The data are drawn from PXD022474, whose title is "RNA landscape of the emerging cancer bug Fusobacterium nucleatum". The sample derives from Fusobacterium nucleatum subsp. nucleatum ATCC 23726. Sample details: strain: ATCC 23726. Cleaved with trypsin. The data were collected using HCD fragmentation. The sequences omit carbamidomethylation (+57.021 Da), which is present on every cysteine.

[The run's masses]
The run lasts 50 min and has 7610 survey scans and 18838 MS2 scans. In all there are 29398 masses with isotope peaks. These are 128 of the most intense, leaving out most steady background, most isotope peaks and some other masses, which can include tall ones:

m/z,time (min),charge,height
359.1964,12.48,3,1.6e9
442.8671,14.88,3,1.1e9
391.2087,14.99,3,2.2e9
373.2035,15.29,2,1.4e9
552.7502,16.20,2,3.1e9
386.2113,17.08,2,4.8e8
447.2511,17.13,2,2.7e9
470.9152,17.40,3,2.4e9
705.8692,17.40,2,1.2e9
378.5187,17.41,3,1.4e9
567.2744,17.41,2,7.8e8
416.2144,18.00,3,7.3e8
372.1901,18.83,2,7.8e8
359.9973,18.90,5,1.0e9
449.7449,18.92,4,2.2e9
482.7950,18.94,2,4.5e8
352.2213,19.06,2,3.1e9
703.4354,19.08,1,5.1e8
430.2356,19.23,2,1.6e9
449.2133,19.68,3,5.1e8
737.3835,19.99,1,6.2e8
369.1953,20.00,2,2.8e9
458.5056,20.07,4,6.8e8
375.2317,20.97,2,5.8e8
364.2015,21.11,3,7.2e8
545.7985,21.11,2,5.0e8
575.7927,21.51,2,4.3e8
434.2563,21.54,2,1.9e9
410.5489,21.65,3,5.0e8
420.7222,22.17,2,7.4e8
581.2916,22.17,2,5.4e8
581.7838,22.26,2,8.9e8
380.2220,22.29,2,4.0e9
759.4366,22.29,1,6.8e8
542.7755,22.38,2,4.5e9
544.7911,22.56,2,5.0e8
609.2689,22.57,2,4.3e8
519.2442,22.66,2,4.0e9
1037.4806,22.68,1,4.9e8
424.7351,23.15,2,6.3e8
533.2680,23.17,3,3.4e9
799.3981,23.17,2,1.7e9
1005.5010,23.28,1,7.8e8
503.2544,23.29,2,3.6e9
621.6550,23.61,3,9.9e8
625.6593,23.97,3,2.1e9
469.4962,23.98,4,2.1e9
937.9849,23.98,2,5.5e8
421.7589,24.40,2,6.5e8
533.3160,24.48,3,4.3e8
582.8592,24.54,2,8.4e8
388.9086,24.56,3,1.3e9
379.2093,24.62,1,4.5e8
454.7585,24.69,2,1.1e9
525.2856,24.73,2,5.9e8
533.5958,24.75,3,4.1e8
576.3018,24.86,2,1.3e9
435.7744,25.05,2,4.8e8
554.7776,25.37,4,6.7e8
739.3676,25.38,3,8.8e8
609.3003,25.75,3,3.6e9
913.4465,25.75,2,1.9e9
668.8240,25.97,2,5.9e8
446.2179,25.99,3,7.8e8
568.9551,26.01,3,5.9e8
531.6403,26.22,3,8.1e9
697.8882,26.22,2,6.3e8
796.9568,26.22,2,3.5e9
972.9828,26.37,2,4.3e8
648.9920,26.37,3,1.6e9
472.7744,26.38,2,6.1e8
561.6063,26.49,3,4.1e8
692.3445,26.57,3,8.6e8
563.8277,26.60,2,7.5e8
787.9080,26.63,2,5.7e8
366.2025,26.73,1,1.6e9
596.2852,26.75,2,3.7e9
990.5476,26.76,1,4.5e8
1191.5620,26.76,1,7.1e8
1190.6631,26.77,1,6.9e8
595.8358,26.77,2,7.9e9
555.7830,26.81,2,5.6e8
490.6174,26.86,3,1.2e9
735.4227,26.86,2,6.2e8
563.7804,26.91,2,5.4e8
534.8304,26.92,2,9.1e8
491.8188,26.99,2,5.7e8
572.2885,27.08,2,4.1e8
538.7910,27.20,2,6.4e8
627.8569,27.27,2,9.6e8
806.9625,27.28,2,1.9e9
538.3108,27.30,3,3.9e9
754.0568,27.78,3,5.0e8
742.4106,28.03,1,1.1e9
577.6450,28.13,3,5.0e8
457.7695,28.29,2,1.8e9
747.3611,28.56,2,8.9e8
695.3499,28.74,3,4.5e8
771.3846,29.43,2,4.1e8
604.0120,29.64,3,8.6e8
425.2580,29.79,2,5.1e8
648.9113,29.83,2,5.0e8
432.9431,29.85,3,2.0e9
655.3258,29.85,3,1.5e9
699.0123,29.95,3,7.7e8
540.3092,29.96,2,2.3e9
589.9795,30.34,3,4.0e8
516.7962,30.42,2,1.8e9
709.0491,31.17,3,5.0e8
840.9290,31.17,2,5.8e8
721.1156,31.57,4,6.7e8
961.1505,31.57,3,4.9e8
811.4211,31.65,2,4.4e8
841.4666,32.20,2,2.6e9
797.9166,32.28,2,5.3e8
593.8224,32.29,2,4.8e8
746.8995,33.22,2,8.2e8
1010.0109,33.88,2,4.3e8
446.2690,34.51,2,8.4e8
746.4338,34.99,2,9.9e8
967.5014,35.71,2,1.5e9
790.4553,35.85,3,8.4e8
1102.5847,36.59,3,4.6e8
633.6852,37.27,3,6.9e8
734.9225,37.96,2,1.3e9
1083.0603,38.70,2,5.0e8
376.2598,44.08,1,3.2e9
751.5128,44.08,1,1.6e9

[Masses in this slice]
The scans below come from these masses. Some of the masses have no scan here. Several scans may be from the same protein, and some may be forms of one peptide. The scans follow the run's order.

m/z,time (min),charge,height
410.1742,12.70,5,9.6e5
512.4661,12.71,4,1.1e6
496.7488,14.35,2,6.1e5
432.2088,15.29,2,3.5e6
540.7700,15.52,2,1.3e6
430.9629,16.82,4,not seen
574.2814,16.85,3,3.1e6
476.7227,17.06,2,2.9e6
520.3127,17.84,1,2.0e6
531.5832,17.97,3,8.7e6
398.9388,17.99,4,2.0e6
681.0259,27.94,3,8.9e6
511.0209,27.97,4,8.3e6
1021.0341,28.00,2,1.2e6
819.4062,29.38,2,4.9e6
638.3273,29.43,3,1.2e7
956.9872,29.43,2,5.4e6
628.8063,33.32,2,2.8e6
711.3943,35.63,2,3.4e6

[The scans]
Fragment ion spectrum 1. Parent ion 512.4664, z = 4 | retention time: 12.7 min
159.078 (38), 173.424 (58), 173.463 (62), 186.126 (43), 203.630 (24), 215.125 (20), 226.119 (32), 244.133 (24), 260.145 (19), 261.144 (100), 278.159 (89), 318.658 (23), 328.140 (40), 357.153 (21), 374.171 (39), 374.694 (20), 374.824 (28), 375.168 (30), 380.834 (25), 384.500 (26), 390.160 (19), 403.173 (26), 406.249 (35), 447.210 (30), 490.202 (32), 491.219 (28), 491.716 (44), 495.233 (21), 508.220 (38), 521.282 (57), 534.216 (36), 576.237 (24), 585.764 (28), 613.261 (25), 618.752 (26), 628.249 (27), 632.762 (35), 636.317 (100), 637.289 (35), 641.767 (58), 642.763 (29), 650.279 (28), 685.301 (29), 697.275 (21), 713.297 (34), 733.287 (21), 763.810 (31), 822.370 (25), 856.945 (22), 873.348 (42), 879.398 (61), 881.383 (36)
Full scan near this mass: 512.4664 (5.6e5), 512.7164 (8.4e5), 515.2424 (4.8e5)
Plausible peptides: {"TGKCEHCHGTGGEDDKMK": 0.99}
Ion assignments:
159.078 38 b(2)
173.424 58 ?
173.463 62 ?
186.126 43 internal GK
203.630 24 y(3)++
215.125 20 ?
226.119 32 ?
244.133 24 internal DK
260.145 19 y(2)-H2O
261.144 100 y(4)++
278.159 89 y(2)
318.658 23 y(5)++
328.140 40 ?
357.153 21 b(6)++
374.171 39 y(6)-H2O++
374.694 20 ?
374.824 28 ?
375.168 30 ?
380.834 25 ?
384.500 26 ?
390.160 19 b(10)+++
403.173 26 y(7)-NH3++
406.249 35 y(3)
447.210 30 b(4)
490.202 32 internal DDKM
491.219 28 y(13)+++
491.716 44 ?
495.233 21 ?
508.220 38 prec-NH3++++
521.282 57 y(4)
534.216 36 b(9)++
576.237 24 b(5)
585.764 28 ?
613.261 25 b(11)++
618.752 26 ?
628.249 27 ?
632.762 35 b(12)-H2O++
636.317 100 y(5)
637.289 35 ?
641.767 58 b(12)++
642.763 29 ?
650.279 28 ?
685.301 29 ?
697.275 21 b(13)-H2O++
713.297 34 b(6)
733.287 21 ?
763.810 31 b(14)++
822.370 25 y(7)
856.945 22 ?
873.348 42 b(7)
879.398 61 y(8)
881.383 36 ?

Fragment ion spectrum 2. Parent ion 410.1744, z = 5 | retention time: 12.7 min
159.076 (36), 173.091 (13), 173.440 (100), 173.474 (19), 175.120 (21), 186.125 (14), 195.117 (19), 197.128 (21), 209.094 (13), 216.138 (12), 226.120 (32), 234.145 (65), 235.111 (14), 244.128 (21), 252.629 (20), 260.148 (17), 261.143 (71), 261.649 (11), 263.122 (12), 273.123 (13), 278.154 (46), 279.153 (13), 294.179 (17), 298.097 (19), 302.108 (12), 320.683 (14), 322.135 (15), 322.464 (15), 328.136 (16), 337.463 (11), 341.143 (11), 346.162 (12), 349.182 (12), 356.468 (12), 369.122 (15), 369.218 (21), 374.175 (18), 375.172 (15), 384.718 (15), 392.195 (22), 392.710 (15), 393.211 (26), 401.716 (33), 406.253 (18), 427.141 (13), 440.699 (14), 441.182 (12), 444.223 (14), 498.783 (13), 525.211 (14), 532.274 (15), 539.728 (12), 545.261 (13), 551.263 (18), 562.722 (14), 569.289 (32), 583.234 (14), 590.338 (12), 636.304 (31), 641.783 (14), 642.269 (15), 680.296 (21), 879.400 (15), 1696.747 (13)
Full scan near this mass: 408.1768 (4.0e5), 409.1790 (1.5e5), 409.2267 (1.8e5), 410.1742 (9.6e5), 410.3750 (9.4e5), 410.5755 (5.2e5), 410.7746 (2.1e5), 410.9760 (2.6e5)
The same neutral mass as scan 1, at another charge and at about the same time. The peaks in common include scan 1's b(2), y(2), y(3), y(4)++, y(5) and y(8).
Plausible peptides: {"TGKCEHCHGTGGEDDKMK": 0.90}
Ion assignments:
159.076 36 b(2)
173.091 13 ?
173.440 100 ?
173.474 19 ?
175.120 21 ?
186.125 14 ?
195.117 19 y(3)-NH3++
197.128 21 ?
209.094 13 ?
216.138 12 ?
226.120 32 ?
234.145 65 ?
235.111 14 ?
244.128 21 ?
252.629 20 y(4)-NH3++
260.148 17 ?
261.143 71 y(4)++
261.649 11 ?
263.122 12 ?
273.123 13 ?
278.154 46 y(2)
279.153 13 ?
294.179 17 ?
298.097 19 ?
302.108 12 ?
320.683 14 ?
322.135 15 ?
322.464 15 ?
328.136 16 ?
337.463 11 b(8)+++
341.143 11 ?
346.162 12 ?
349.182 12 ?
356.468 12 ?
369.122 15 ?
369.218 21 ?
374.175 18 y(6)-H2O++
375.172 15 internal DKM
384.718 15 ?
392.195 22 ?
392.710 15 ?
393.211 26 ?
401.716 33 ?
406.253 18 y(3)
427.141 13 internal CEH
440.699 14 ?
441.182 12 ?
444.223 14 ?
498.783 13 ?
525.211 14 b(9)-H2O++
532.274 15 ?
539.728 12 ?
545.261 13 ?
551.263 18 ?
562.722 14 ?
569.289 32 ?
583.234 14 ?
590.338 12 ?
636.304 31 y(5)
641.783 14 ?
642.269 15 ?
680.296 21 ?
879.400 15 y(8)
1696.747 13 ?

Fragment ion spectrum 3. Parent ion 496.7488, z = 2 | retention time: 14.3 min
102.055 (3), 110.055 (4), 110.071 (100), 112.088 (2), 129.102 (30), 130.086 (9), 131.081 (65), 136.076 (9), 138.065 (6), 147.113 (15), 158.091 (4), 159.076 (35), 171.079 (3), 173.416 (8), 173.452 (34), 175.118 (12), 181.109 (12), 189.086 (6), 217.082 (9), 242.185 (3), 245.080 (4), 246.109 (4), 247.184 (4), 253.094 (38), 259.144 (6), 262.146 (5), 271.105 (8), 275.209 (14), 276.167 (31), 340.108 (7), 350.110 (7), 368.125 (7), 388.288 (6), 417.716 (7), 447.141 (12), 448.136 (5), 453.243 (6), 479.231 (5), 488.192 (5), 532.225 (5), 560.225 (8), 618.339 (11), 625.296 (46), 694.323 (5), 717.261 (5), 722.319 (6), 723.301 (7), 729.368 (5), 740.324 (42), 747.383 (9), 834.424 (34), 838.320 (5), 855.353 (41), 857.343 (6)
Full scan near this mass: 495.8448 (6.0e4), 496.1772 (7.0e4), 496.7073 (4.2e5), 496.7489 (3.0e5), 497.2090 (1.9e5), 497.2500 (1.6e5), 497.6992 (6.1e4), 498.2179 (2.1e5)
Plausible peptides: {"SASEN(deam)DIKK": 0.95}
Ion assignments:
102.055 3 E immonium
110.055 4 ?
110.071 100 ?
112.088 2 ?
129.102 30 y(1)-H2O
130.086 9 y(1)-NH3
131.081 65 a(2)
136.076 9 ?
138.065 6 ?
147.113 15 y(1)
158.091 4 ?
159.076 35 b(2)
171.079 3 ?
173.416 8 ?
173.452 34 ?
175.118 12 ?
181.109 12 ?
189.086 6 ?
217.082 9 ?
242.185 3 ?
245.080 4 ?
246.109 4 b(3)
247.184 4 ?
253.094 38 ?
259.144 6 ?
262.146 5 ?
271.105 8 ?
275.209 14 y(2)
276.167 31 ?
340.108 7 ?
350.110 7 ?
368.125 7 ?
388.288 6 y(3)
417.716 7 y(7)++
447.141 12 ?
448.136 5 ?
453.243 6 ?
479.231 5 ?
488.192 5 ?
532.225 5 ?
560.225 8 ?
618.339 11 y(5)
625.296 46 ?
694.323 5 ?
717.261 5 ?
722.319 6 ?
723.301 7 ?
729.368 5 y(6)-H2O
740.324 42 ?
747.383 9 y(6)
834.424 34 y(7)
838.320 5 ?
855.353 41 ?
857.343 6 ?

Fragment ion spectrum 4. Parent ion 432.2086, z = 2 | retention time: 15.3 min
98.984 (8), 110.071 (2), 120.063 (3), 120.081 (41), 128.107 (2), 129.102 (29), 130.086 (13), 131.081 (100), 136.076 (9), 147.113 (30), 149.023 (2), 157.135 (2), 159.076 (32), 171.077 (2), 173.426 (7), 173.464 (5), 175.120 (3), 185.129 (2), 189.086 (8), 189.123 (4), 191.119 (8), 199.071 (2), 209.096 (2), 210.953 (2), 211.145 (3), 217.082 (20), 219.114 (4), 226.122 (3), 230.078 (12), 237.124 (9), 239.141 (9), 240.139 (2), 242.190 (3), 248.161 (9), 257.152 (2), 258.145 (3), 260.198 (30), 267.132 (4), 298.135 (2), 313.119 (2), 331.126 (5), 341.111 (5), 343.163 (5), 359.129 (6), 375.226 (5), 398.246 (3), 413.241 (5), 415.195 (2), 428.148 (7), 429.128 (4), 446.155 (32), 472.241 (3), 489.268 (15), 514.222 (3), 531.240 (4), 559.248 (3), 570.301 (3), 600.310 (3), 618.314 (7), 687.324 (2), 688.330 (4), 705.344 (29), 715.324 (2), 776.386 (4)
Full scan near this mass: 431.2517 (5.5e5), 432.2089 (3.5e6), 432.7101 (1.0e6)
Relative to scan 3, this peptide measures about 129.08 Da lighter. The peaks in common include scan 3's b(2) and y(1). Shifted by that mass: that scan's y(5) to 489.268 (y(4) here), y(6) to 618.314 (y(5) here), y(7) to 705.344 (y(6) here).
Plausible peptides: {"SASENDIK": 0.99}
Ion assignments:
98.984 8 ?
110.071 2 ?
120.063 3 ?
120.081 41 ?
128.107 2 ?
129.102 29 y(1)-H2O
130.086 13 y(1)-NH3
131.081 100 a(2)
136.076 9 ?
147.113 30 y(1)
149.023 2 ?
157.135 2 ?
159.076 32 b(2)
171.077 2 ?
173.426 7 ?
173.464 5 ?
175.120 3 ?
185.129 2 ?
189.086 8 internal SE-CO
189.123 4 ?
191.119 8 ?
199.071 2 internal SE-H2O
209.096 2 ?
210.953 2 ?
211.145 3 ?
217.082 20 internal SE
219.114 4 ?
226.122 3 ?
230.078 12 internal ND
237.124 9 ?
239.141 9 ?
240.139 2 ?
242.190 3 ?
248.161 9 ?
257.152 2 ?
258.145 3 ?
260.198 30 y(2)
267.132 4 ?
298.135 2 ?
313.119 2 ?
331.126 5 internal SEN
341.111 5 ?
343.163 5 internal NDI
359.129 6 ?
375.226 5 y(3)
398.246 3 ?
413.241 5 ?
415.195 2 ?
428.148 7 ?
429.128 4 ?
446.155 32 internal SEND
472.241 3 y(4)-NH3
489.268 15 y(4)
514.222 3 ?
531.240 4 ?
559.248 3 ?
570.301 3 ?
600.310 3 y(5)-H2O
618.314 7 y(5)
687.324 2 y(6)-H2O
688.330 4 ?
705.344 29 y(6)
715.324 2 ?
776.386 4 y(7)

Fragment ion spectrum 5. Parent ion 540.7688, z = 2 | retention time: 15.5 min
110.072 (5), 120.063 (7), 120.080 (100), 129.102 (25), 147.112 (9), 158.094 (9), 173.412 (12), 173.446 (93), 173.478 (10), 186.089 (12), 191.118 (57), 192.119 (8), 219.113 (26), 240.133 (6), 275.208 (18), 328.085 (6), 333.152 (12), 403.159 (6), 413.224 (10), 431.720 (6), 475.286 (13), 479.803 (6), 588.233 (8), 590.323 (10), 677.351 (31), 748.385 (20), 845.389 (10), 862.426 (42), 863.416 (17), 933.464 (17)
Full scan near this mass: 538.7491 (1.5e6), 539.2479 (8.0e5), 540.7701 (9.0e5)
Plausible peptides: {"FANASDAEKK": 0.99}
Ion assignments:
110.072 5 ?
120.063 7 ?
120.080 100 F immonium
129.102 25 y(1)-H2O
147.112 9 y(1)
158.094 9 internal AN-CO
173.412 12 ?
173.446 93 ?
173.478 10 ?
186.089 12 internal AN
191.118 57 a(2)
192.119 8 a(2) iso1
219.113 26 b(2)
240.133 6 ?
275.208 18 y(2)
328.085 6 ?
333.152 12 b(3)
403.159 6 ?
413.224 10 ?
431.720 6 y(8)++
475.286 13 y(4)
479.803 6 ?
588.233 8 b(6)-H2O
590.323 10 y(5)
677.351 31 y(6)
748.385 20 y(7)
845.389 10 y(8)-NH3
862.426 42 y(8)
863.416 17 ?
933.464 17 y(9)

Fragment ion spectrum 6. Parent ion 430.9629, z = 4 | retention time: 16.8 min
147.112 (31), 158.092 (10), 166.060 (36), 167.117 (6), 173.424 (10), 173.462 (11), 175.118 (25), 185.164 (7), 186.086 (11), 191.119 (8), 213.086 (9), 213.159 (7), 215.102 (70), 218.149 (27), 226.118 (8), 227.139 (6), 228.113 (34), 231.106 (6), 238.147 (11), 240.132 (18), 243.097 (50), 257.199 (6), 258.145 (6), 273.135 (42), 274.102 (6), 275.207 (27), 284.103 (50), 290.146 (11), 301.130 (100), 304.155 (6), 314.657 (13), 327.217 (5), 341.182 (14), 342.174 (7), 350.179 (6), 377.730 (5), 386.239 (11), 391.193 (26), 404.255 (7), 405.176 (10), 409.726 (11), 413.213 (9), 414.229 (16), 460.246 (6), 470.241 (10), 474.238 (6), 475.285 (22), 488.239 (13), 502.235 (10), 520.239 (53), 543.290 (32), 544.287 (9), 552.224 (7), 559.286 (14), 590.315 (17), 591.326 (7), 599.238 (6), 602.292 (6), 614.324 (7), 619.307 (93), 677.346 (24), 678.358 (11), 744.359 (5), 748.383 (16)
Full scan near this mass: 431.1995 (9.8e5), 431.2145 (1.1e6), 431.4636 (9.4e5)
Relative to scan 5, the neutral mass is about 640.30 Da heavier. Shared peaks include that scan's y(1), y(2), y(4), y(5), y(6) and y(7).
Plausible peptides: {"YHPDKFANASDAEKK": 0.99}
Ion assignments:
147.112 31 y(1)
158.092 10 ?
166.060 36 ?
167.117 6 ?
173.424 10 ?
173.462 11 ?
175.118 25 ?
185.164 7 ?
186.086 11 ?
191.119 8 ?
213.086 9 ?
213.159 7 ?
215.102 70 ?
218.149 27 ?
226.118 8 ?
227.139 6 ?
228.113 34 ?
231.106 6 ?
238.147 11 y(4)++
240.132 18 ?
243.097 50 ?
257.199 6 y(2)-H2O
258.145 6 ?
273.135 42 a(2)
274.102 6 internal ASD
275.207 27 y(2)
284.103 50 ?
290.146 11 ?
301.130 100 b(2)
304.155 6 ?
314.657 13 ?
327.217 5 ?
341.182 14 internal PDK
342.174 7 ?
350.179 6 ?
377.730 5 ?
386.239 11 y(3)-H2O
391.193 26 ?
404.255 7 y(3)
405.176 10 ?
409.726 11 ?
413.213 9 ?
414.229 16 ?
460.246 6 ?
470.241 10 ?
474.238 6 y(13)+++
475.285 22 y(4)
488.239 13 ?
502.235 10 ?
520.239 53 ?
543.290 32 ?
544.287 9 ?
552.224 7 ?
559.286 14 internal PDKFA
590.315 17 y(5)
591.326 7 ?
599.238 6 ?
602.292 6 ?
614.324 7 ?
619.307 93 ?
677.346 24 y(6)
678.358 11 ?
744.359 5 ?
748.383 16 y(7)

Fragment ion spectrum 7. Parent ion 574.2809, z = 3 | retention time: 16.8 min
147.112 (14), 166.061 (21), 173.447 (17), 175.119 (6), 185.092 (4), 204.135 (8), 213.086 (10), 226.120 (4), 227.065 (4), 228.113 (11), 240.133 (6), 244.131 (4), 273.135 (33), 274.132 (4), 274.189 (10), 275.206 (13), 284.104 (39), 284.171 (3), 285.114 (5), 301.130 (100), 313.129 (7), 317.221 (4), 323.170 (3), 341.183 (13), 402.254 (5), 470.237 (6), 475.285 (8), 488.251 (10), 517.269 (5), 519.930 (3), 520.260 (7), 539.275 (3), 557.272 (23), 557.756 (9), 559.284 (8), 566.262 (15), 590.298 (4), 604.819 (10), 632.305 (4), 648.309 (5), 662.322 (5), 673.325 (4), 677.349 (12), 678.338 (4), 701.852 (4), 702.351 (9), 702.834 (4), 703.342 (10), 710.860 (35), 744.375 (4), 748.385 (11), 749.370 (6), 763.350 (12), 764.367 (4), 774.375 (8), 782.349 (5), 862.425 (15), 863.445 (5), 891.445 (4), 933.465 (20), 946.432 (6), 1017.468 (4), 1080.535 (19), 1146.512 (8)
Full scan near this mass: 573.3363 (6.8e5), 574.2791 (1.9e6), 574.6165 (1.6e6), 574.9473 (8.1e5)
The same neutral mass as scan 6, in a different charge state and at about the same time. Recurring here: that scan's b(2), y(1), y(2), y(4), y(6) and y(7).
Plausible peptides: {"YHPDKFANASDAEKK": 0.99}
Ion assignments:
147.112 14 y(1)
166.061 21 ?
173.447 17 ?
175.119 6 ?
185.092 4 internal PD-CO
204.135 8 ?
213.086 10 internal PD
226.120 4 ?
227.065 4 ?
228.113 11 ?
240.133 6 ?
244.131 4 internal DK
273.135 33 a(2)
274.132 4 ?
274.189 10 ?
275.206 13 y(2)
284.104 39 ?
284.171 3 ?
285.114 5 ?
301.130 100 b(2)
313.129 7 ?
317.221 4 ?
323.170 3 ?
341.183 13 internal PDK
402.254 5 ?
470.237 6 ?
475.285 8 y(4)
488.251 10 internal PDKF
517.269 5 ?
519.930 3 y(14)+++
520.260 7 ?
539.275 3 ?
557.272 23 ?
557.756 9 b(10)-NH3++
559.284 8 ?
566.262 15 b(10)++
590.298 4 ?
604.819 10 y(11)++
632.305 4 ?
648.309 5 ?
662.322 5 y(12)++
673.325 4 ?
677.349 12 y(6)
678.338 4 ?
701.852 4 y(13)-H2O++
702.351 9 y(13)-NH3++
702.834 4 ?
703.342 10 ?
710.860 35 y(13)++
744.375 4 ?
748.385 11 y(7)
749.370 6 ?
763.350 12 ?
764.367 4 ?
774.375 8 ?
782.349 5 ?
862.425 15 y(8)
863.445 5 ?
891.445 4 ?
933.465 20 y(9)
946.432 6 ?
1017.468 4 ?
1080.535 19 y(10)
1146.512 8 ?

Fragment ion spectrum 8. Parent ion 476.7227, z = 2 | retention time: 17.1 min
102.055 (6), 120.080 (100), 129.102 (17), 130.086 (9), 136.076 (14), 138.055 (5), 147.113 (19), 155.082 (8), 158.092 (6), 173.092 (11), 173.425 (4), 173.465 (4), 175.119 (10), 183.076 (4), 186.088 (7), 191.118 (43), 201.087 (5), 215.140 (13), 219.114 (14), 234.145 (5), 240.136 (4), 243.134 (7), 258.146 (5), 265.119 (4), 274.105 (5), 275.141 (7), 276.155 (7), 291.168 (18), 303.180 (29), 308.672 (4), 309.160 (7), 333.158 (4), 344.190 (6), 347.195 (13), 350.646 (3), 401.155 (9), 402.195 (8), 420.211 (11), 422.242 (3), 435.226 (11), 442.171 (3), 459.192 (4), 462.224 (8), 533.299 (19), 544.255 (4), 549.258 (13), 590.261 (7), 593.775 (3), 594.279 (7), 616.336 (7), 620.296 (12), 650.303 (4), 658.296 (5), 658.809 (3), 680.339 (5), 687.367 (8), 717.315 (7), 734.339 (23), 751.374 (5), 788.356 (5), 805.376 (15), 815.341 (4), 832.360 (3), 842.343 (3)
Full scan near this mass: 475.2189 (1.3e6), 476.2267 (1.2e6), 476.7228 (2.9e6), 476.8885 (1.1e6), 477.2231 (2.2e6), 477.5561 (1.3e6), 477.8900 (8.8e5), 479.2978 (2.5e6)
Relative to scan 5, this peptide measures about 128.09 Da lighter. Shared peaks include that scan's b(2), b(3) and y(1). Shifted by that mass: that scan's y(4) to 347.195 (y(3) here), y(5) to 462.224 (y(4) here), y(6) to 549.258 (y(5) here), y(7) to 620.296 (y(6) here), y(8) to 734.339 (y(7) here).
Plausible peptides: {"FANASDAEK": 0.99}
Ion assignments:
102.055 6 E immonium
120.080 100 F immonium
129.102 17 y(1)-H2O
130.086 9 y(1)-NH3
136.076 14 ?
138.055 5 ?
147.113 19 y(1)
155.082 8 ?
158.092 6 internal AN-CO
173.092 11 ?
173.425 4 ?
173.465 4 ?
175.119 10 ?
183.076 4 ?
186.088 7 internal AN
191.118 43 a(2)
201.087 5 ?
215.140 13 ?
219.114 14 b(2)
234.145 5 ?
240.136 4 ?
243.134 7 ?
258.146 5 y(2)-H2O
265.119 4 ?
274.105 5 internal ASD
275.141 7 ?
276.155 7 y(2)
291.168 18 ?
303.180 29 ?
308.672 4 ?
309.160 7 ?
333.158 4 b(3)
344.190 6 ?
347.195 13 y(3)
350.646 3 ?
401.155 9 ?
402.195 8 ?
420.211 11 ?
422.242 3 ?
435.226 11 ?
442.171 3 ?
459.192 4 ?
462.224 8 y(4)
533.299 19 ?
544.255 4 ?
549.258 13 y(5)
590.261 7 ?
593.775 3 ?
594.279 7 ?
616.336 7 ?
620.296 12 y(6)
650.303 4 ?
658.296 5 ?
658.809 3 ?
680.339 5 ?
687.367 8 ?
717.315 7 y(7)-NH3
734.339 23 y(7)
751.374 5 ?
788.356 5 y(8)-NH3
805.376 15 y(8)
815.341 4 ?
832.360 3 ?
842.343 3 ?
Likely co-fragmented peptide: EAAM(ox)LEGSK, charge 2, m/z 476.23; its peaks: 201.087 (b(2)); 234.145 (y(2)); 291.168 (y(3)); 420.211 (y(4)); 533.299 (y(5)); 680.339 (y(6)); 751.374 (y(7))

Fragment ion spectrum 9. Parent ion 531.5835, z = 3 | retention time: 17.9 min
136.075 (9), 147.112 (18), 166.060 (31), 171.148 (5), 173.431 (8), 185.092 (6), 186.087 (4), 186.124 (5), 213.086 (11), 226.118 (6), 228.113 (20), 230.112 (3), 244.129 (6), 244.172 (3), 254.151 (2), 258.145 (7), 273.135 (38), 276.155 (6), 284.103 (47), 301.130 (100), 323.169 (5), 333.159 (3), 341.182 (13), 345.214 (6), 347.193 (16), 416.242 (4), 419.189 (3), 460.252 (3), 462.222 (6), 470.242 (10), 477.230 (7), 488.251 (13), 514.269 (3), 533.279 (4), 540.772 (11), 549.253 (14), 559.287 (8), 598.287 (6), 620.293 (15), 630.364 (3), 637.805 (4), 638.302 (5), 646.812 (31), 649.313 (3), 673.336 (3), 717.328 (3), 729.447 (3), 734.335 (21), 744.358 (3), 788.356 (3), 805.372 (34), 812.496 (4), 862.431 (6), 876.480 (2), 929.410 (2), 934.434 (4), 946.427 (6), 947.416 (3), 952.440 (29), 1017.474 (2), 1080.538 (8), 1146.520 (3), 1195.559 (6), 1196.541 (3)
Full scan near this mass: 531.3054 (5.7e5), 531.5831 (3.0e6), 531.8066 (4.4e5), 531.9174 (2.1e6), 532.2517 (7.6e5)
Relative to scan 7, this peptide measures about 128.09 Da lighter. The peaks in common include scan 7's b(2) and y(1). Moved by the same mass: scan 7's y(4) to 347.193 (y(3) here), y(6) to 549.253 (y(5) here), y(7) to 620.293 (y(6) here), y(8) to 734.335 (y(7) here), y(9) to 805.372 (y(8) here).
Plausible peptides: {"YHPDKFANASDAEK": 0.99}
Ion assignments:
136.075 9 Y immonium
147.112 18 y(1)
166.060 31 ?
171.148 5 ?
173.431 8 ?
185.092 6 internal PD-CO
186.087 4 internal AN
186.124 5 ?
213.086 11 internal PD
226.118 6 ?
228.113 20 ?
230.112 3 ?
244.129 6 internal DK
244.172 3 ?
254.151 2 ?
258.145 7 y(2)-H2O
273.135 38 a(2)
276.155 6 y(2)
284.103 47 ?
301.130 100 b(2)
323.169 5 ?
333.159 3 internal FAN
341.182 13 internal PDK
345.214 6 ?
347.193 16 y(3)
416.242 4 ?
419.189 3 ?
460.252 3 ?
462.222 6 y(4)
470.242 10 ?
477.230 7 y(13)+++
488.251 13 internal PDKF
514.269 3 ?
533.279 4 ?
540.772 11 y(10)++
549.253 14 y(5)
559.287 8 internal PDKFA
598.287 6 y(11)++
620.293 15 y(6)
630.364 3 ?
637.805 4 y(12)-H2O++
638.302 5 y(12)-NH3++
646.812 31 y(12)++
649.313 3 ?
673.336 3 internal PDKFAN
717.328 3 ?
729.447 3 ?
734.335 21 y(7)
744.358 3 ?
788.356 3 ?
805.372 34 y(8)
812.496 4 ?
862.431 6 ?
876.480 2 ?
929.410 2 ?
934.434 4 y(9)-H2O
946.427 6 ?
947.416 3 ?
952.440 29 y(9)
1017.474 2 ?
1080.538 8 y(10)
1146.520 3 ?
1195.559 6 y(11)
1196.541 3 ?

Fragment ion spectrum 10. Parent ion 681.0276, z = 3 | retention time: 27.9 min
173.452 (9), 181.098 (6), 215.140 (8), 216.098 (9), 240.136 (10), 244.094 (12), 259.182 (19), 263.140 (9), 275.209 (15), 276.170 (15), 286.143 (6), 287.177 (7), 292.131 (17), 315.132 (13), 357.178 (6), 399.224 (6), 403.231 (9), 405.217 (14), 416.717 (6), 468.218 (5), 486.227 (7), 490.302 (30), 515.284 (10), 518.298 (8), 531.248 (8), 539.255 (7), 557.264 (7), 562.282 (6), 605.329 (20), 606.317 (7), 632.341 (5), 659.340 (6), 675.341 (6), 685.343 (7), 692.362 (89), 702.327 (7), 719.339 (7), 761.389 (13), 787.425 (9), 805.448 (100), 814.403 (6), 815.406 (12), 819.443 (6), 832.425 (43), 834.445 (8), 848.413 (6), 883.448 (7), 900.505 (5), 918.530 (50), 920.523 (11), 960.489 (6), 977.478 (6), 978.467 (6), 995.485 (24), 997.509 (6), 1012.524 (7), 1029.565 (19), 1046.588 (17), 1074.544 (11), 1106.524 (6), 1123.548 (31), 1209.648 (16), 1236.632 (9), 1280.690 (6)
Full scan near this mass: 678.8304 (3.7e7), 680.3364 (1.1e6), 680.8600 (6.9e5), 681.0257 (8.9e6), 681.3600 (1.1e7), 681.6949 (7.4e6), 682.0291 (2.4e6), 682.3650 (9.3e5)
Plausible peptides: {"FKEINEAYQILSDSQKK": 0.99}
Ion assignments:
173.452 9 ?
181.098 6 ?
215.140 8 ?
216.098 9 internal SQ
240.136 10 ?
244.094 12 internal NE
259.182 19 ?
263.140 9 ?
275.209 15 y(2)
276.170 15 b(2)
286.143 6 ?
287.177 7 ?
292.131 17 internal YQ
315.132 13 internal NEA
357.178 6 internal EIN
399.224 6 ?
403.231 9 y(7)++
405.217 14 b(3)
416.717 6 b(7)++
468.218 5 ?
486.227 7 ?
490.302 30 y(4)
515.284 10 y(9)-NH3++
518.298 8 b(4)
531.248 8 ?
539.255 7 ?
557.264 7 ?
562.282 6 b(9)++
605.329 20 y(5)
606.317 7 ?
632.341 5 b(5)
659.340 6 ?
675.341 6 ?
685.343 7 ?
692.362 89 y(6)
702.327 7 ?
719.339 7 ?
761.389 13 b(6)
787.425 9 y(7)-H2O
805.448 100 y(7)
814.403 6 b(7)-H2O
815.406 12 b(7)-NH3
819.443 6 ?
832.425 43 b(7)
834.445 8 ?
848.413 6 ?
883.448 7 y(15)++
900.505 5 ?
918.530 50 y(8)
920.523 11 ?
960.489 6 ?
977.478 6 b(8)-H2O
978.467 6 b(8)-NH3
995.485 24 b(8)
997.509 6 ?
1012.524 7 ?
1029.565 19 y(9)-NH3
1046.588 17 y(9)
1074.544 11 ?
1106.524 6 b(9)-NH3
1123.548 31 b(9)
1209.648 16 y(10)
1236.632 9 b(10)
1280.690 6 y(11)

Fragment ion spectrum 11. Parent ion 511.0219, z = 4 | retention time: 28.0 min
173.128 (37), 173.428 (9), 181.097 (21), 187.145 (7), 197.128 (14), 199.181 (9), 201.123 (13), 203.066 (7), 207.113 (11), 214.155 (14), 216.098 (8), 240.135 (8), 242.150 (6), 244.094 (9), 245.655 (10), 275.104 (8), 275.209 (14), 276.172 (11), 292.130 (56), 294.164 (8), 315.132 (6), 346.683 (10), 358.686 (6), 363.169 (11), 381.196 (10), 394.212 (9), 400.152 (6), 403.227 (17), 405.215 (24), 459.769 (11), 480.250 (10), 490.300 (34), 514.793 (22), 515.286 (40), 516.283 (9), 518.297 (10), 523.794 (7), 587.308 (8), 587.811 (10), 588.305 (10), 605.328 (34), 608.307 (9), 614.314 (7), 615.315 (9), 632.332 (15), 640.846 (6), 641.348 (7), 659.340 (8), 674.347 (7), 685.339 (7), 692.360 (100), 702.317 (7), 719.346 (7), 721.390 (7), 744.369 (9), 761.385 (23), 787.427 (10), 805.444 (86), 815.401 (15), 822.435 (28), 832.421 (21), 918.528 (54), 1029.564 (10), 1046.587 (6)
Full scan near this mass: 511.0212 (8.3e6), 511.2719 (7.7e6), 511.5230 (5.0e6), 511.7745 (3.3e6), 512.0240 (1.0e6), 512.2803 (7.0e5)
The same neutral mass as scan 10, in a different charge state and at about the same time. The peaks in common include scan 10's y(2), y(4), y(5), y(6), y(7), y(7)++, y(8) and y(9).
Plausible peptides: {"FKEINEAYQILSDSQKK": 0.99}
Ion assignments:
173.128 37 internal LS-CO
173.428 9 ?
181.097 21 ?
187.145 7 ?
197.128 14 ?
199.181 9 ?
201.123 13 internal LS
203.066 7 internal SD
207.113 11 ?
214.155 14 internal QI-CO
216.098 8 internal SQ
240.135 8 ?
242.150 6 internal QI
244.094 9 internal NE
245.655 10 y(4)++
275.104 8 ?
275.209 14 y(2)
276.172 11 b(2)
292.130 56 internal YQ
294.164 8 y(5)-H2O++
315.132 6 internal NEA
346.683 10 y(6)++
358.686 6 ?
363.169 11 internal AYQ
381.196 10 b(6)++
394.212 9 ?
400.152 6 ?
403.227 17 y(7)++
405.215 24 b(3)
459.769 11 y(8)++
480.250 10 ?
490.300 34 y(4)
514.793 22 y(9)-H2O++
515.286 40 y(9)-NH3++
516.283 9 ?
518.297 10 b(4)
523.794 7 y(9)++
587.308 8 ?
587.811 10 ?
588.305 10 y(5)-NH3
605.328 34 y(5)
608.307 9 ?
614.314 7 ?
615.315 9 b(5)-NH3
632.332 15 ?
640.846 6 y(11)++
641.348 7 y(11)++ iso1
659.340 8 ?
674.347 7 y(6)-H2O
685.339 7 ?
692.360 100 y(6)
702.317 7 ?
719.346 7 ?
721.390 7 ?
744.369 9 ?
761.385 23 b(6)
787.427 10 y(7)-H2O
805.444 86 y(7)
815.401 15 b(7)-NH3
822.435 28 ?
832.421 21 b(7)
918.528 54 y(8)
1029.564 10 y(9)-NH3
1046.587 6 y(9)

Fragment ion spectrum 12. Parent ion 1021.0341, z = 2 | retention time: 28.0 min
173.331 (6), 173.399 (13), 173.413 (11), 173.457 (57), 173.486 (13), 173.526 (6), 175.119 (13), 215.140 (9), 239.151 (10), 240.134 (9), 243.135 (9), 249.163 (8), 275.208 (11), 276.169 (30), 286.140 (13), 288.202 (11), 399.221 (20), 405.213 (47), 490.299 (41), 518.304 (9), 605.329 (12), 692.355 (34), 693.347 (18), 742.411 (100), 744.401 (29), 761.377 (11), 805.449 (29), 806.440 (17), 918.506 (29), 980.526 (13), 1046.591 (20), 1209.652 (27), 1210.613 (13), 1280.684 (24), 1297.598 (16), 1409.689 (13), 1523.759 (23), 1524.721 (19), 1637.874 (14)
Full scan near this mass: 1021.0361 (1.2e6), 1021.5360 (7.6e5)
The same neutral mass as scan 11, in a different charge state and at about the same time. Recurring here: that scan's b(4), b(6), y(2), y(4), y(5), y(6), y(7) and y(9).
Plausible peptides: {"FKEINEAYQILSDSQKK": 0.99}
Ion assignments:
173.331 6 ?
173.399 13 ?
173.413 11 ?
173.457 57 ?
173.486 13 ?
173.526 6 ?
175.119 13 ?
215.140 9 ?
239.151 10 ?
240.134 9 ?
243.135 9 ?
249.163 8 ?
275.208 11 y(2)
276.169 30 b(2)
286.140 13 ?
288.202 11 ?
399.221 20 ?
405.213 47 b(3)
490.299 41 y(4)
518.304 9 b(4)
605.329 12 y(5)
692.355 34 y(6)
693.347 18 ?
742.411 100 ?
744.401 29 ?
761.377 11 b(6)
805.449 29 y(7)
806.440 17 ?
918.506 29 ?
980.526 13 ?
1046.591 20 y(9)
1209.652 27 y(10)
1210.613 13 ?
1280.684 24 y(11)
1297.598 16 ?
1409.689 13 ?
1523.759 23 y(13)
1524.721 19 ?
1637.874 14 ?

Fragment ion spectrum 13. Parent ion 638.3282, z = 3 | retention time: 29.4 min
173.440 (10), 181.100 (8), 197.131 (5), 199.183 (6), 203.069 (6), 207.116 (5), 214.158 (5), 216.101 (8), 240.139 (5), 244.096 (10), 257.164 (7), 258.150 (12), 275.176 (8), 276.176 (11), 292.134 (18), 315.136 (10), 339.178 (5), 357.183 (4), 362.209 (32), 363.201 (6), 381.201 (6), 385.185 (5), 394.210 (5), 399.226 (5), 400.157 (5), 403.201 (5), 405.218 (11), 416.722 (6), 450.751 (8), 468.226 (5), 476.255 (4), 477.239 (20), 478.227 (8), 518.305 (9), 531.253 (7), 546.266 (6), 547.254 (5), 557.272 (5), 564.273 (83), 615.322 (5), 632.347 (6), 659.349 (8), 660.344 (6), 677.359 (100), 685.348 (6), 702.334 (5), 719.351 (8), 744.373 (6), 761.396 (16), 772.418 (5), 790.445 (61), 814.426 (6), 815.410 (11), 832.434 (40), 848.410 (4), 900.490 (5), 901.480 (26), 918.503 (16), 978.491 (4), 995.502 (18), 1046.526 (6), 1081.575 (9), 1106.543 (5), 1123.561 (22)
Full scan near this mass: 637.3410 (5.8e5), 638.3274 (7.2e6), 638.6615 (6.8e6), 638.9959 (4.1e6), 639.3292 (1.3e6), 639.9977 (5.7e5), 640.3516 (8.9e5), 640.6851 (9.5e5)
Relative to scan 12, this peptide measures about 128.09 Da lighter. The peaks in common include that scan's b(2), b(3) and b(4). Shifted by that mass: that scan's y(4) to 362.209 (y(3) here), y(5) to 477.239 (y(4) here), y(6) to 564.273 (y(5) here), y(7) to 677.359 (y(6) here), y(9) to 918.503 (y(8) here).
Plausible peptides: {"FKEINEAYQILSDSQK": 0.99}
Ion assignments:
173.440 10 ?
181.100 8 ?
197.131 5 ?
199.183 6 ?
203.069 6 internal SD
207.116 5 ?
214.158 5 ?
216.101 8 internal SQ
240.139 5 ?
244.096 10 internal NE
257.164 7 y(2)-H2O
258.150 12 y(2)-NH3
275.176 8 y(2)
276.176 11 b(2)
292.134 18 internal YQ
315.136 10 internal NEA
339.178 5 ?
357.183 4 internal EIN
362.209 32 y(3)
363.201 6 ?
381.201 6 b(6)++
385.185 5 ?
394.210 5 ?
399.226 5 ?
400.157 5 ?
403.201 5 ?
405.218 11 b(3)
416.722 6 b(7)++
450.751 8 y(8)-H2O++
468.226 5 ?
476.255 4 internal AYQI
477.239 20 y(4)
478.227 8 ?
518.305 9 b(4)
531.253 7 ?
546.266 6 y(5)-H2O
547.254 5 ?
557.272 5 ?
564.273 83 y(5)
615.322 5 b(5)-NH3
632.347 6 b(5)
659.349 8 y(6)-H2O
660.344 6 ?
677.359 100 y(6)
685.348 6 ?
702.334 5 ?
719.351 8 ?
744.373 6 b(6)-NH3
761.396 16 b(6)
772.418 5 ?
790.445 61 y(7)
814.426 6 b(7)-H2O
815.410 11 b(7)-NH3
832.434 40 b(7)
848.410 4 ?
900.490 5 y(8)-H2O
901.480 26 y(8)-NH3
918.503 16 y(8)
978.491 4 ?
995.502 18 b(8)
1046.526 6 ?
1081.575 9 y(9)
1106.543 5 b(9)-NH3
1123.561 22 b(9)

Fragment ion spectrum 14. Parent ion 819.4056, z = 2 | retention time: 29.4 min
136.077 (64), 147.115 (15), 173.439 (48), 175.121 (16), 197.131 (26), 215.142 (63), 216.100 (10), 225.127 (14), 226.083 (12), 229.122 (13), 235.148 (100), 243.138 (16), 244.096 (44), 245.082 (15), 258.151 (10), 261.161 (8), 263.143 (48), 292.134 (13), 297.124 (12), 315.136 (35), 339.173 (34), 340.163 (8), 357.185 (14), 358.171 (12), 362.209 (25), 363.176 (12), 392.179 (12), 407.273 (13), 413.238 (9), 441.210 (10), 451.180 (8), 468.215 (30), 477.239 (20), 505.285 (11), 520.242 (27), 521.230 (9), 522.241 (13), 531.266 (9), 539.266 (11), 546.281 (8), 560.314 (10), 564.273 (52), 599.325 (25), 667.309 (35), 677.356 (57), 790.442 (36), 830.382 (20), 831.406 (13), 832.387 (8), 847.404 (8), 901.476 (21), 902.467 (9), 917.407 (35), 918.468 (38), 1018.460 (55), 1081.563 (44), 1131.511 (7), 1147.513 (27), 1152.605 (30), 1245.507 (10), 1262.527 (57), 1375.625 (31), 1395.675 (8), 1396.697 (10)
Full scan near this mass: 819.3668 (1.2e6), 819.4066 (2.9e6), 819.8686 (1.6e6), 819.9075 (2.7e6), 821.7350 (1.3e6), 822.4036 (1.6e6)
Against scan 13, this peptide measures about 275.17 Da lighter. Shared peaks include that scan's y(3), y(4), y(5), y(6), y(7) and y(9). Moved by the same mass: scan 13's b(4) to 243.138 (b(2) here), b(5) to 357.185 (b(3) here).
Plausible peptides: {"EINEAYQILSDSQK": 0.99}
Ion assignments:
136.077 64 Y immonium
147.115 15 y(1)
173.439 48 ?
175.121 16 ?
197.131 26 ?
215.142 63 a(2)
216.100 10 ?
225.127 14 b(2)-H2O
226.083 12 ?
229.122 13 ?
235.148 100 ?
243.138 16 b(2)
244.096 44 ?
245.082 15 ?
258.151 10 y(2)-NH3
261.161 8 ?
263.143 48 ?
292.134 13 ?
297.124 12 internal NEA-H2O
315.136 35 internal NEA
339.173 34 b(3)-H2O
340.163 8 ?
357.185 14 b(3)
358.171 12 ?
362.209 25 y(3)
363.176 12 ?
392.179 12 ?
407.273 13 ?
413.238 9 ?
441.210 10 ?
451.180 8 ?
468.215 30 b(4)-H2O
477.239 20 y(4)
505.285 11 ?
520.242 27 ?
521.230 9 ?
522.241 13 ?
531.266 9 ?
539.266 11 ?
546.281 8 ?
560.314 10 ?
564.273 52 y(5)
599.325 25 ?
667.309 35 ?
677.356 57 y(6)
790.442 36 y(7)
830.382 20 b(7)-H2O
831.406 13 ?
832.387 8 ?
847.404 8 ?
901.476 21 y(8)-NH3
902.467 9 ?
917.407 35 ?
918.468 38 ?
1018.460 55 ?
1081.563 44 y(9)
1131.511 7 ?
1147.513 27 ?
1152.605 30 y(10)
1245.507 10 ?
1262.527 57 ?
1375.625 31 ?
1395.675 8 y(12)
1396.697 10 ?
Likely co-fragmented peptide: YVLNETSYFGAGCR, charge 2, m/z 818.88; its peaks: 175.121 (y(1)); 263.143 (b(2)); 392.179 (y(3)); 667.309 (y(6)); 917.407 (y(8)); 1018.460 (y(9))

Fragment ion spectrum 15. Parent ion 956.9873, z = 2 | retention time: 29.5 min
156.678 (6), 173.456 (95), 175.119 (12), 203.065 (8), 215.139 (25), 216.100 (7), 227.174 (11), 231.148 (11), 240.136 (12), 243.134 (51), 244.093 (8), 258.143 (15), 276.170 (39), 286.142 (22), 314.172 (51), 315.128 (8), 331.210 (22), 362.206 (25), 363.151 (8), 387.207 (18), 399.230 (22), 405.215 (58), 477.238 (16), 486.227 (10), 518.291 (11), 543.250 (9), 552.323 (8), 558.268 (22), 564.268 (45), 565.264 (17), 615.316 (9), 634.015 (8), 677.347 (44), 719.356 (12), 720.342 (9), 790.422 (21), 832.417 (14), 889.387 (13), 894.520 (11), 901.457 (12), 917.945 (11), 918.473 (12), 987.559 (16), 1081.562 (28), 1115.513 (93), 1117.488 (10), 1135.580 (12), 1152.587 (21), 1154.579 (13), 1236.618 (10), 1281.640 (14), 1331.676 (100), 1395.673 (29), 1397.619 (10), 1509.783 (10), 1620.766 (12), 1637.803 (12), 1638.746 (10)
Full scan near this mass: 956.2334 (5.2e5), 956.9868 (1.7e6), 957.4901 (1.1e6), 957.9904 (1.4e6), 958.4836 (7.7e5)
The same neutral mass as scan 13, at another charge and at about the same time. Recurring here: that scan's b(2), b(3), b(7), y(3), y(4), y(5), y(6) and y(9).
Plausible peptides: {"FKEINEAYQILSDSQK": 0.99}
Ion assignments:
156.678 6 ?
173.456 95 ?
175.119 12 ?
203.065 8 internal SD
215.139 25 internal EI-CO
216.100 7 ?
227.174 11 internal IL
231.148 11 ?
240.136 12 ?
243.134 51 internal EI
244.093 8 internal NE
258.143 15 y(2)-NH3
276.170 39 b(2)
286.142 22 ?
314.172 51 ?
315.128 8 internal NEA
331.210 22 ?
362.206 25 y(3)
363.151 8 ?
387.207 18 b(3)-H2O
399.230 22 ?
405.215 58 b(3)
477.238 16 y(4)
486.227 10 ?
518.291 11 b(4)
543.250 9 ?
552.323 8 ?
558.268 22 ?
564.268 45 y(5)
565.264 17 ?
615.316 9 b(5)-NH3
634.015 8 ?
677.347 44 y(6)
719.356 12 ?
720.342 9 ?
790.422 21 y(7)
832.417 14 b(7)
889.387 13 ?
894.520 11 ?
901.457 12 y(8)-NH3
917.945 11 ?
918.473 12 y(8)
987.559 16 ?
1081.562 28 y(9)
1115.513 93 ?
1117.488 10 ?
1135.580 12 y(10)-NH3
1152.587 21 y(10)
1154.579 13 ?
1236.618 10 b(10)
1281.640 14 y(11)
1331.676 100 b(11)-H2O
1395.673 29 y(12)
1397.619 10 ?
1509.783 10 ?
1620.766 12 b(14)-H2O
1637.803 12 y(14)
1638.746 10 ?

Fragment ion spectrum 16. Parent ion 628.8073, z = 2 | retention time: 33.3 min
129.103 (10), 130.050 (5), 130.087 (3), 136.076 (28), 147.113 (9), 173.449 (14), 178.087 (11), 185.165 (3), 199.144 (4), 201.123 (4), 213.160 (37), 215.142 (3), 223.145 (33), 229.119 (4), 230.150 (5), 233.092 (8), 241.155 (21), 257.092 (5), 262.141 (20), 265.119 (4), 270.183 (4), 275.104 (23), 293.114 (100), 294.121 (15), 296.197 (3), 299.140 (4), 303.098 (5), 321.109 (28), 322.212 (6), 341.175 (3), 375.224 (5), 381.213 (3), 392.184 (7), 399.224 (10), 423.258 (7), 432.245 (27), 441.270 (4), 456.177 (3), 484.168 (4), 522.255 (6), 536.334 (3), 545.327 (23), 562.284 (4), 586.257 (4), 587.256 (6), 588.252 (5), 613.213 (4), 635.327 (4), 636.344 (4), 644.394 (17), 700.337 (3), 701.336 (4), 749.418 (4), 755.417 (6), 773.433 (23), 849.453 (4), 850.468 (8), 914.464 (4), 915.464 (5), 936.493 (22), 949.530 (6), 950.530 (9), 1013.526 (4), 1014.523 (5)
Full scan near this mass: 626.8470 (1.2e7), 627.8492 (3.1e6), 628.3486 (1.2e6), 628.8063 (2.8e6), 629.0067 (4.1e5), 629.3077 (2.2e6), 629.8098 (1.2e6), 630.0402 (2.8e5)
Plausible peptides: {"(ac)-DYYEVLGIDK": 0.80}
Ion assignments:
129.103 10 y(1)-H2O
130.050 5 a(1)
130.087 3 y(1)-NH3
136.076 28 Y immonium
147.113 9 y(1)
173.449 14 ?
178.087 11 ?
185.165 3 internal VL-CO
199.144 4 ?
201.123 4 internal EV-CO
213.160 37 internal VL
215.142 3 ?
223.145 33 ?
229.119 4 internal EV
230.150 5 ?
233.092 8 ?
241.155 21 ?
257.092 5 ?
262.141 20 y(2)
265.119 4 ?
270.183 4 internal VLG
275.104 23 ?
293.114 100 a(2)
294.121 15 ?
296.197 3 ?
299.140 4 ?
303.098 5 b(2)-H2O
321.109 28 b(2)
322.212 6 ?
341.175 3 ?
375.224 5 y(3)
381.213 3 ?
392.184 7 internal YEV
399.224 10 internal EVLG
423.258 7 ?
432.245 27 y(4)
441.270 4 ?
456.177 3 a(3)
484.168 4 b(3)
522.255 6 ?
536.334 3 ?
545.327 23 y(5)
562.284 4 ?
586.257 4 ?
587.256 6 ?
588.252 5 ?
613.213 4 b(4)
635.327 4 ?
636.344 4 ?
644.394 17 y(6)
700.337 3 ?
701.336 4 ?
749.418 4 ?
755.417 6 y(7)-H2O
773.433 23 y(7)
849.453 4 ?
850.468 8 ?
914.464 4 ?
915.464 5 ?
936.493 22 y(8)
949.530 6 ?
950.530 9 ?
1013.526 4 ?
1014.523 5 ?

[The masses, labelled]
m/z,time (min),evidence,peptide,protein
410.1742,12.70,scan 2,TGKCEHCHGTGGEDDKMK,a variant or close relative of dnaJ
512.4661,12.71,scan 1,TGKCEHCHGTGGEDDKMK,a variant or close relative of dnaJ
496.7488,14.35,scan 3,SASEN(deam)DIKK,dnaJ
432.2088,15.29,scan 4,SASENDIK,dnaJ
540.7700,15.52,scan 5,FANASDAEKK,dnaJ
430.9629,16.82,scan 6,YHPDKFANASDAEKK,dnaJ
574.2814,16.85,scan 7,YHPDKFANASDAEKK,dnaJ
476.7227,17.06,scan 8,FANASDAEK,dnaJ
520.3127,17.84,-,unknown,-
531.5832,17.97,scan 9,YHPDKFANASDAEK,dnaJ
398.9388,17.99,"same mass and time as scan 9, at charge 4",YHPDKFANASDAEK,dnaJ
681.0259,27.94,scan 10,FKEINEAYQILSDSQKK,dnaJ
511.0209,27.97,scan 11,FKEINEAYQILSDSQKK,dnaJ
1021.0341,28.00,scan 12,FKEINEAYQILSDSQKK,dnaJ
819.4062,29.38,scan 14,EINEAYQILSDSQK,dnaJ
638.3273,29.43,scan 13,FKEINEAYQILSDSQK,dnaJ
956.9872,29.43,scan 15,FKEINEAYQILSDSQK,dnaJ
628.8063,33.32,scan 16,(ac)-DYYEVLGIDK (uncertain),"dnaJ, if the peptide is right"
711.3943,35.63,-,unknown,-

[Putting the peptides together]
- Scans 1, 2, 3, 4, 5, 6, 7, 8, 9, 10, 11, 12, 13, 14 and 15: 10 peptides of Chaperone protein DnaJ (dnaJ, Q8RH03) or of its close relatives. Scan 16 may belong here too.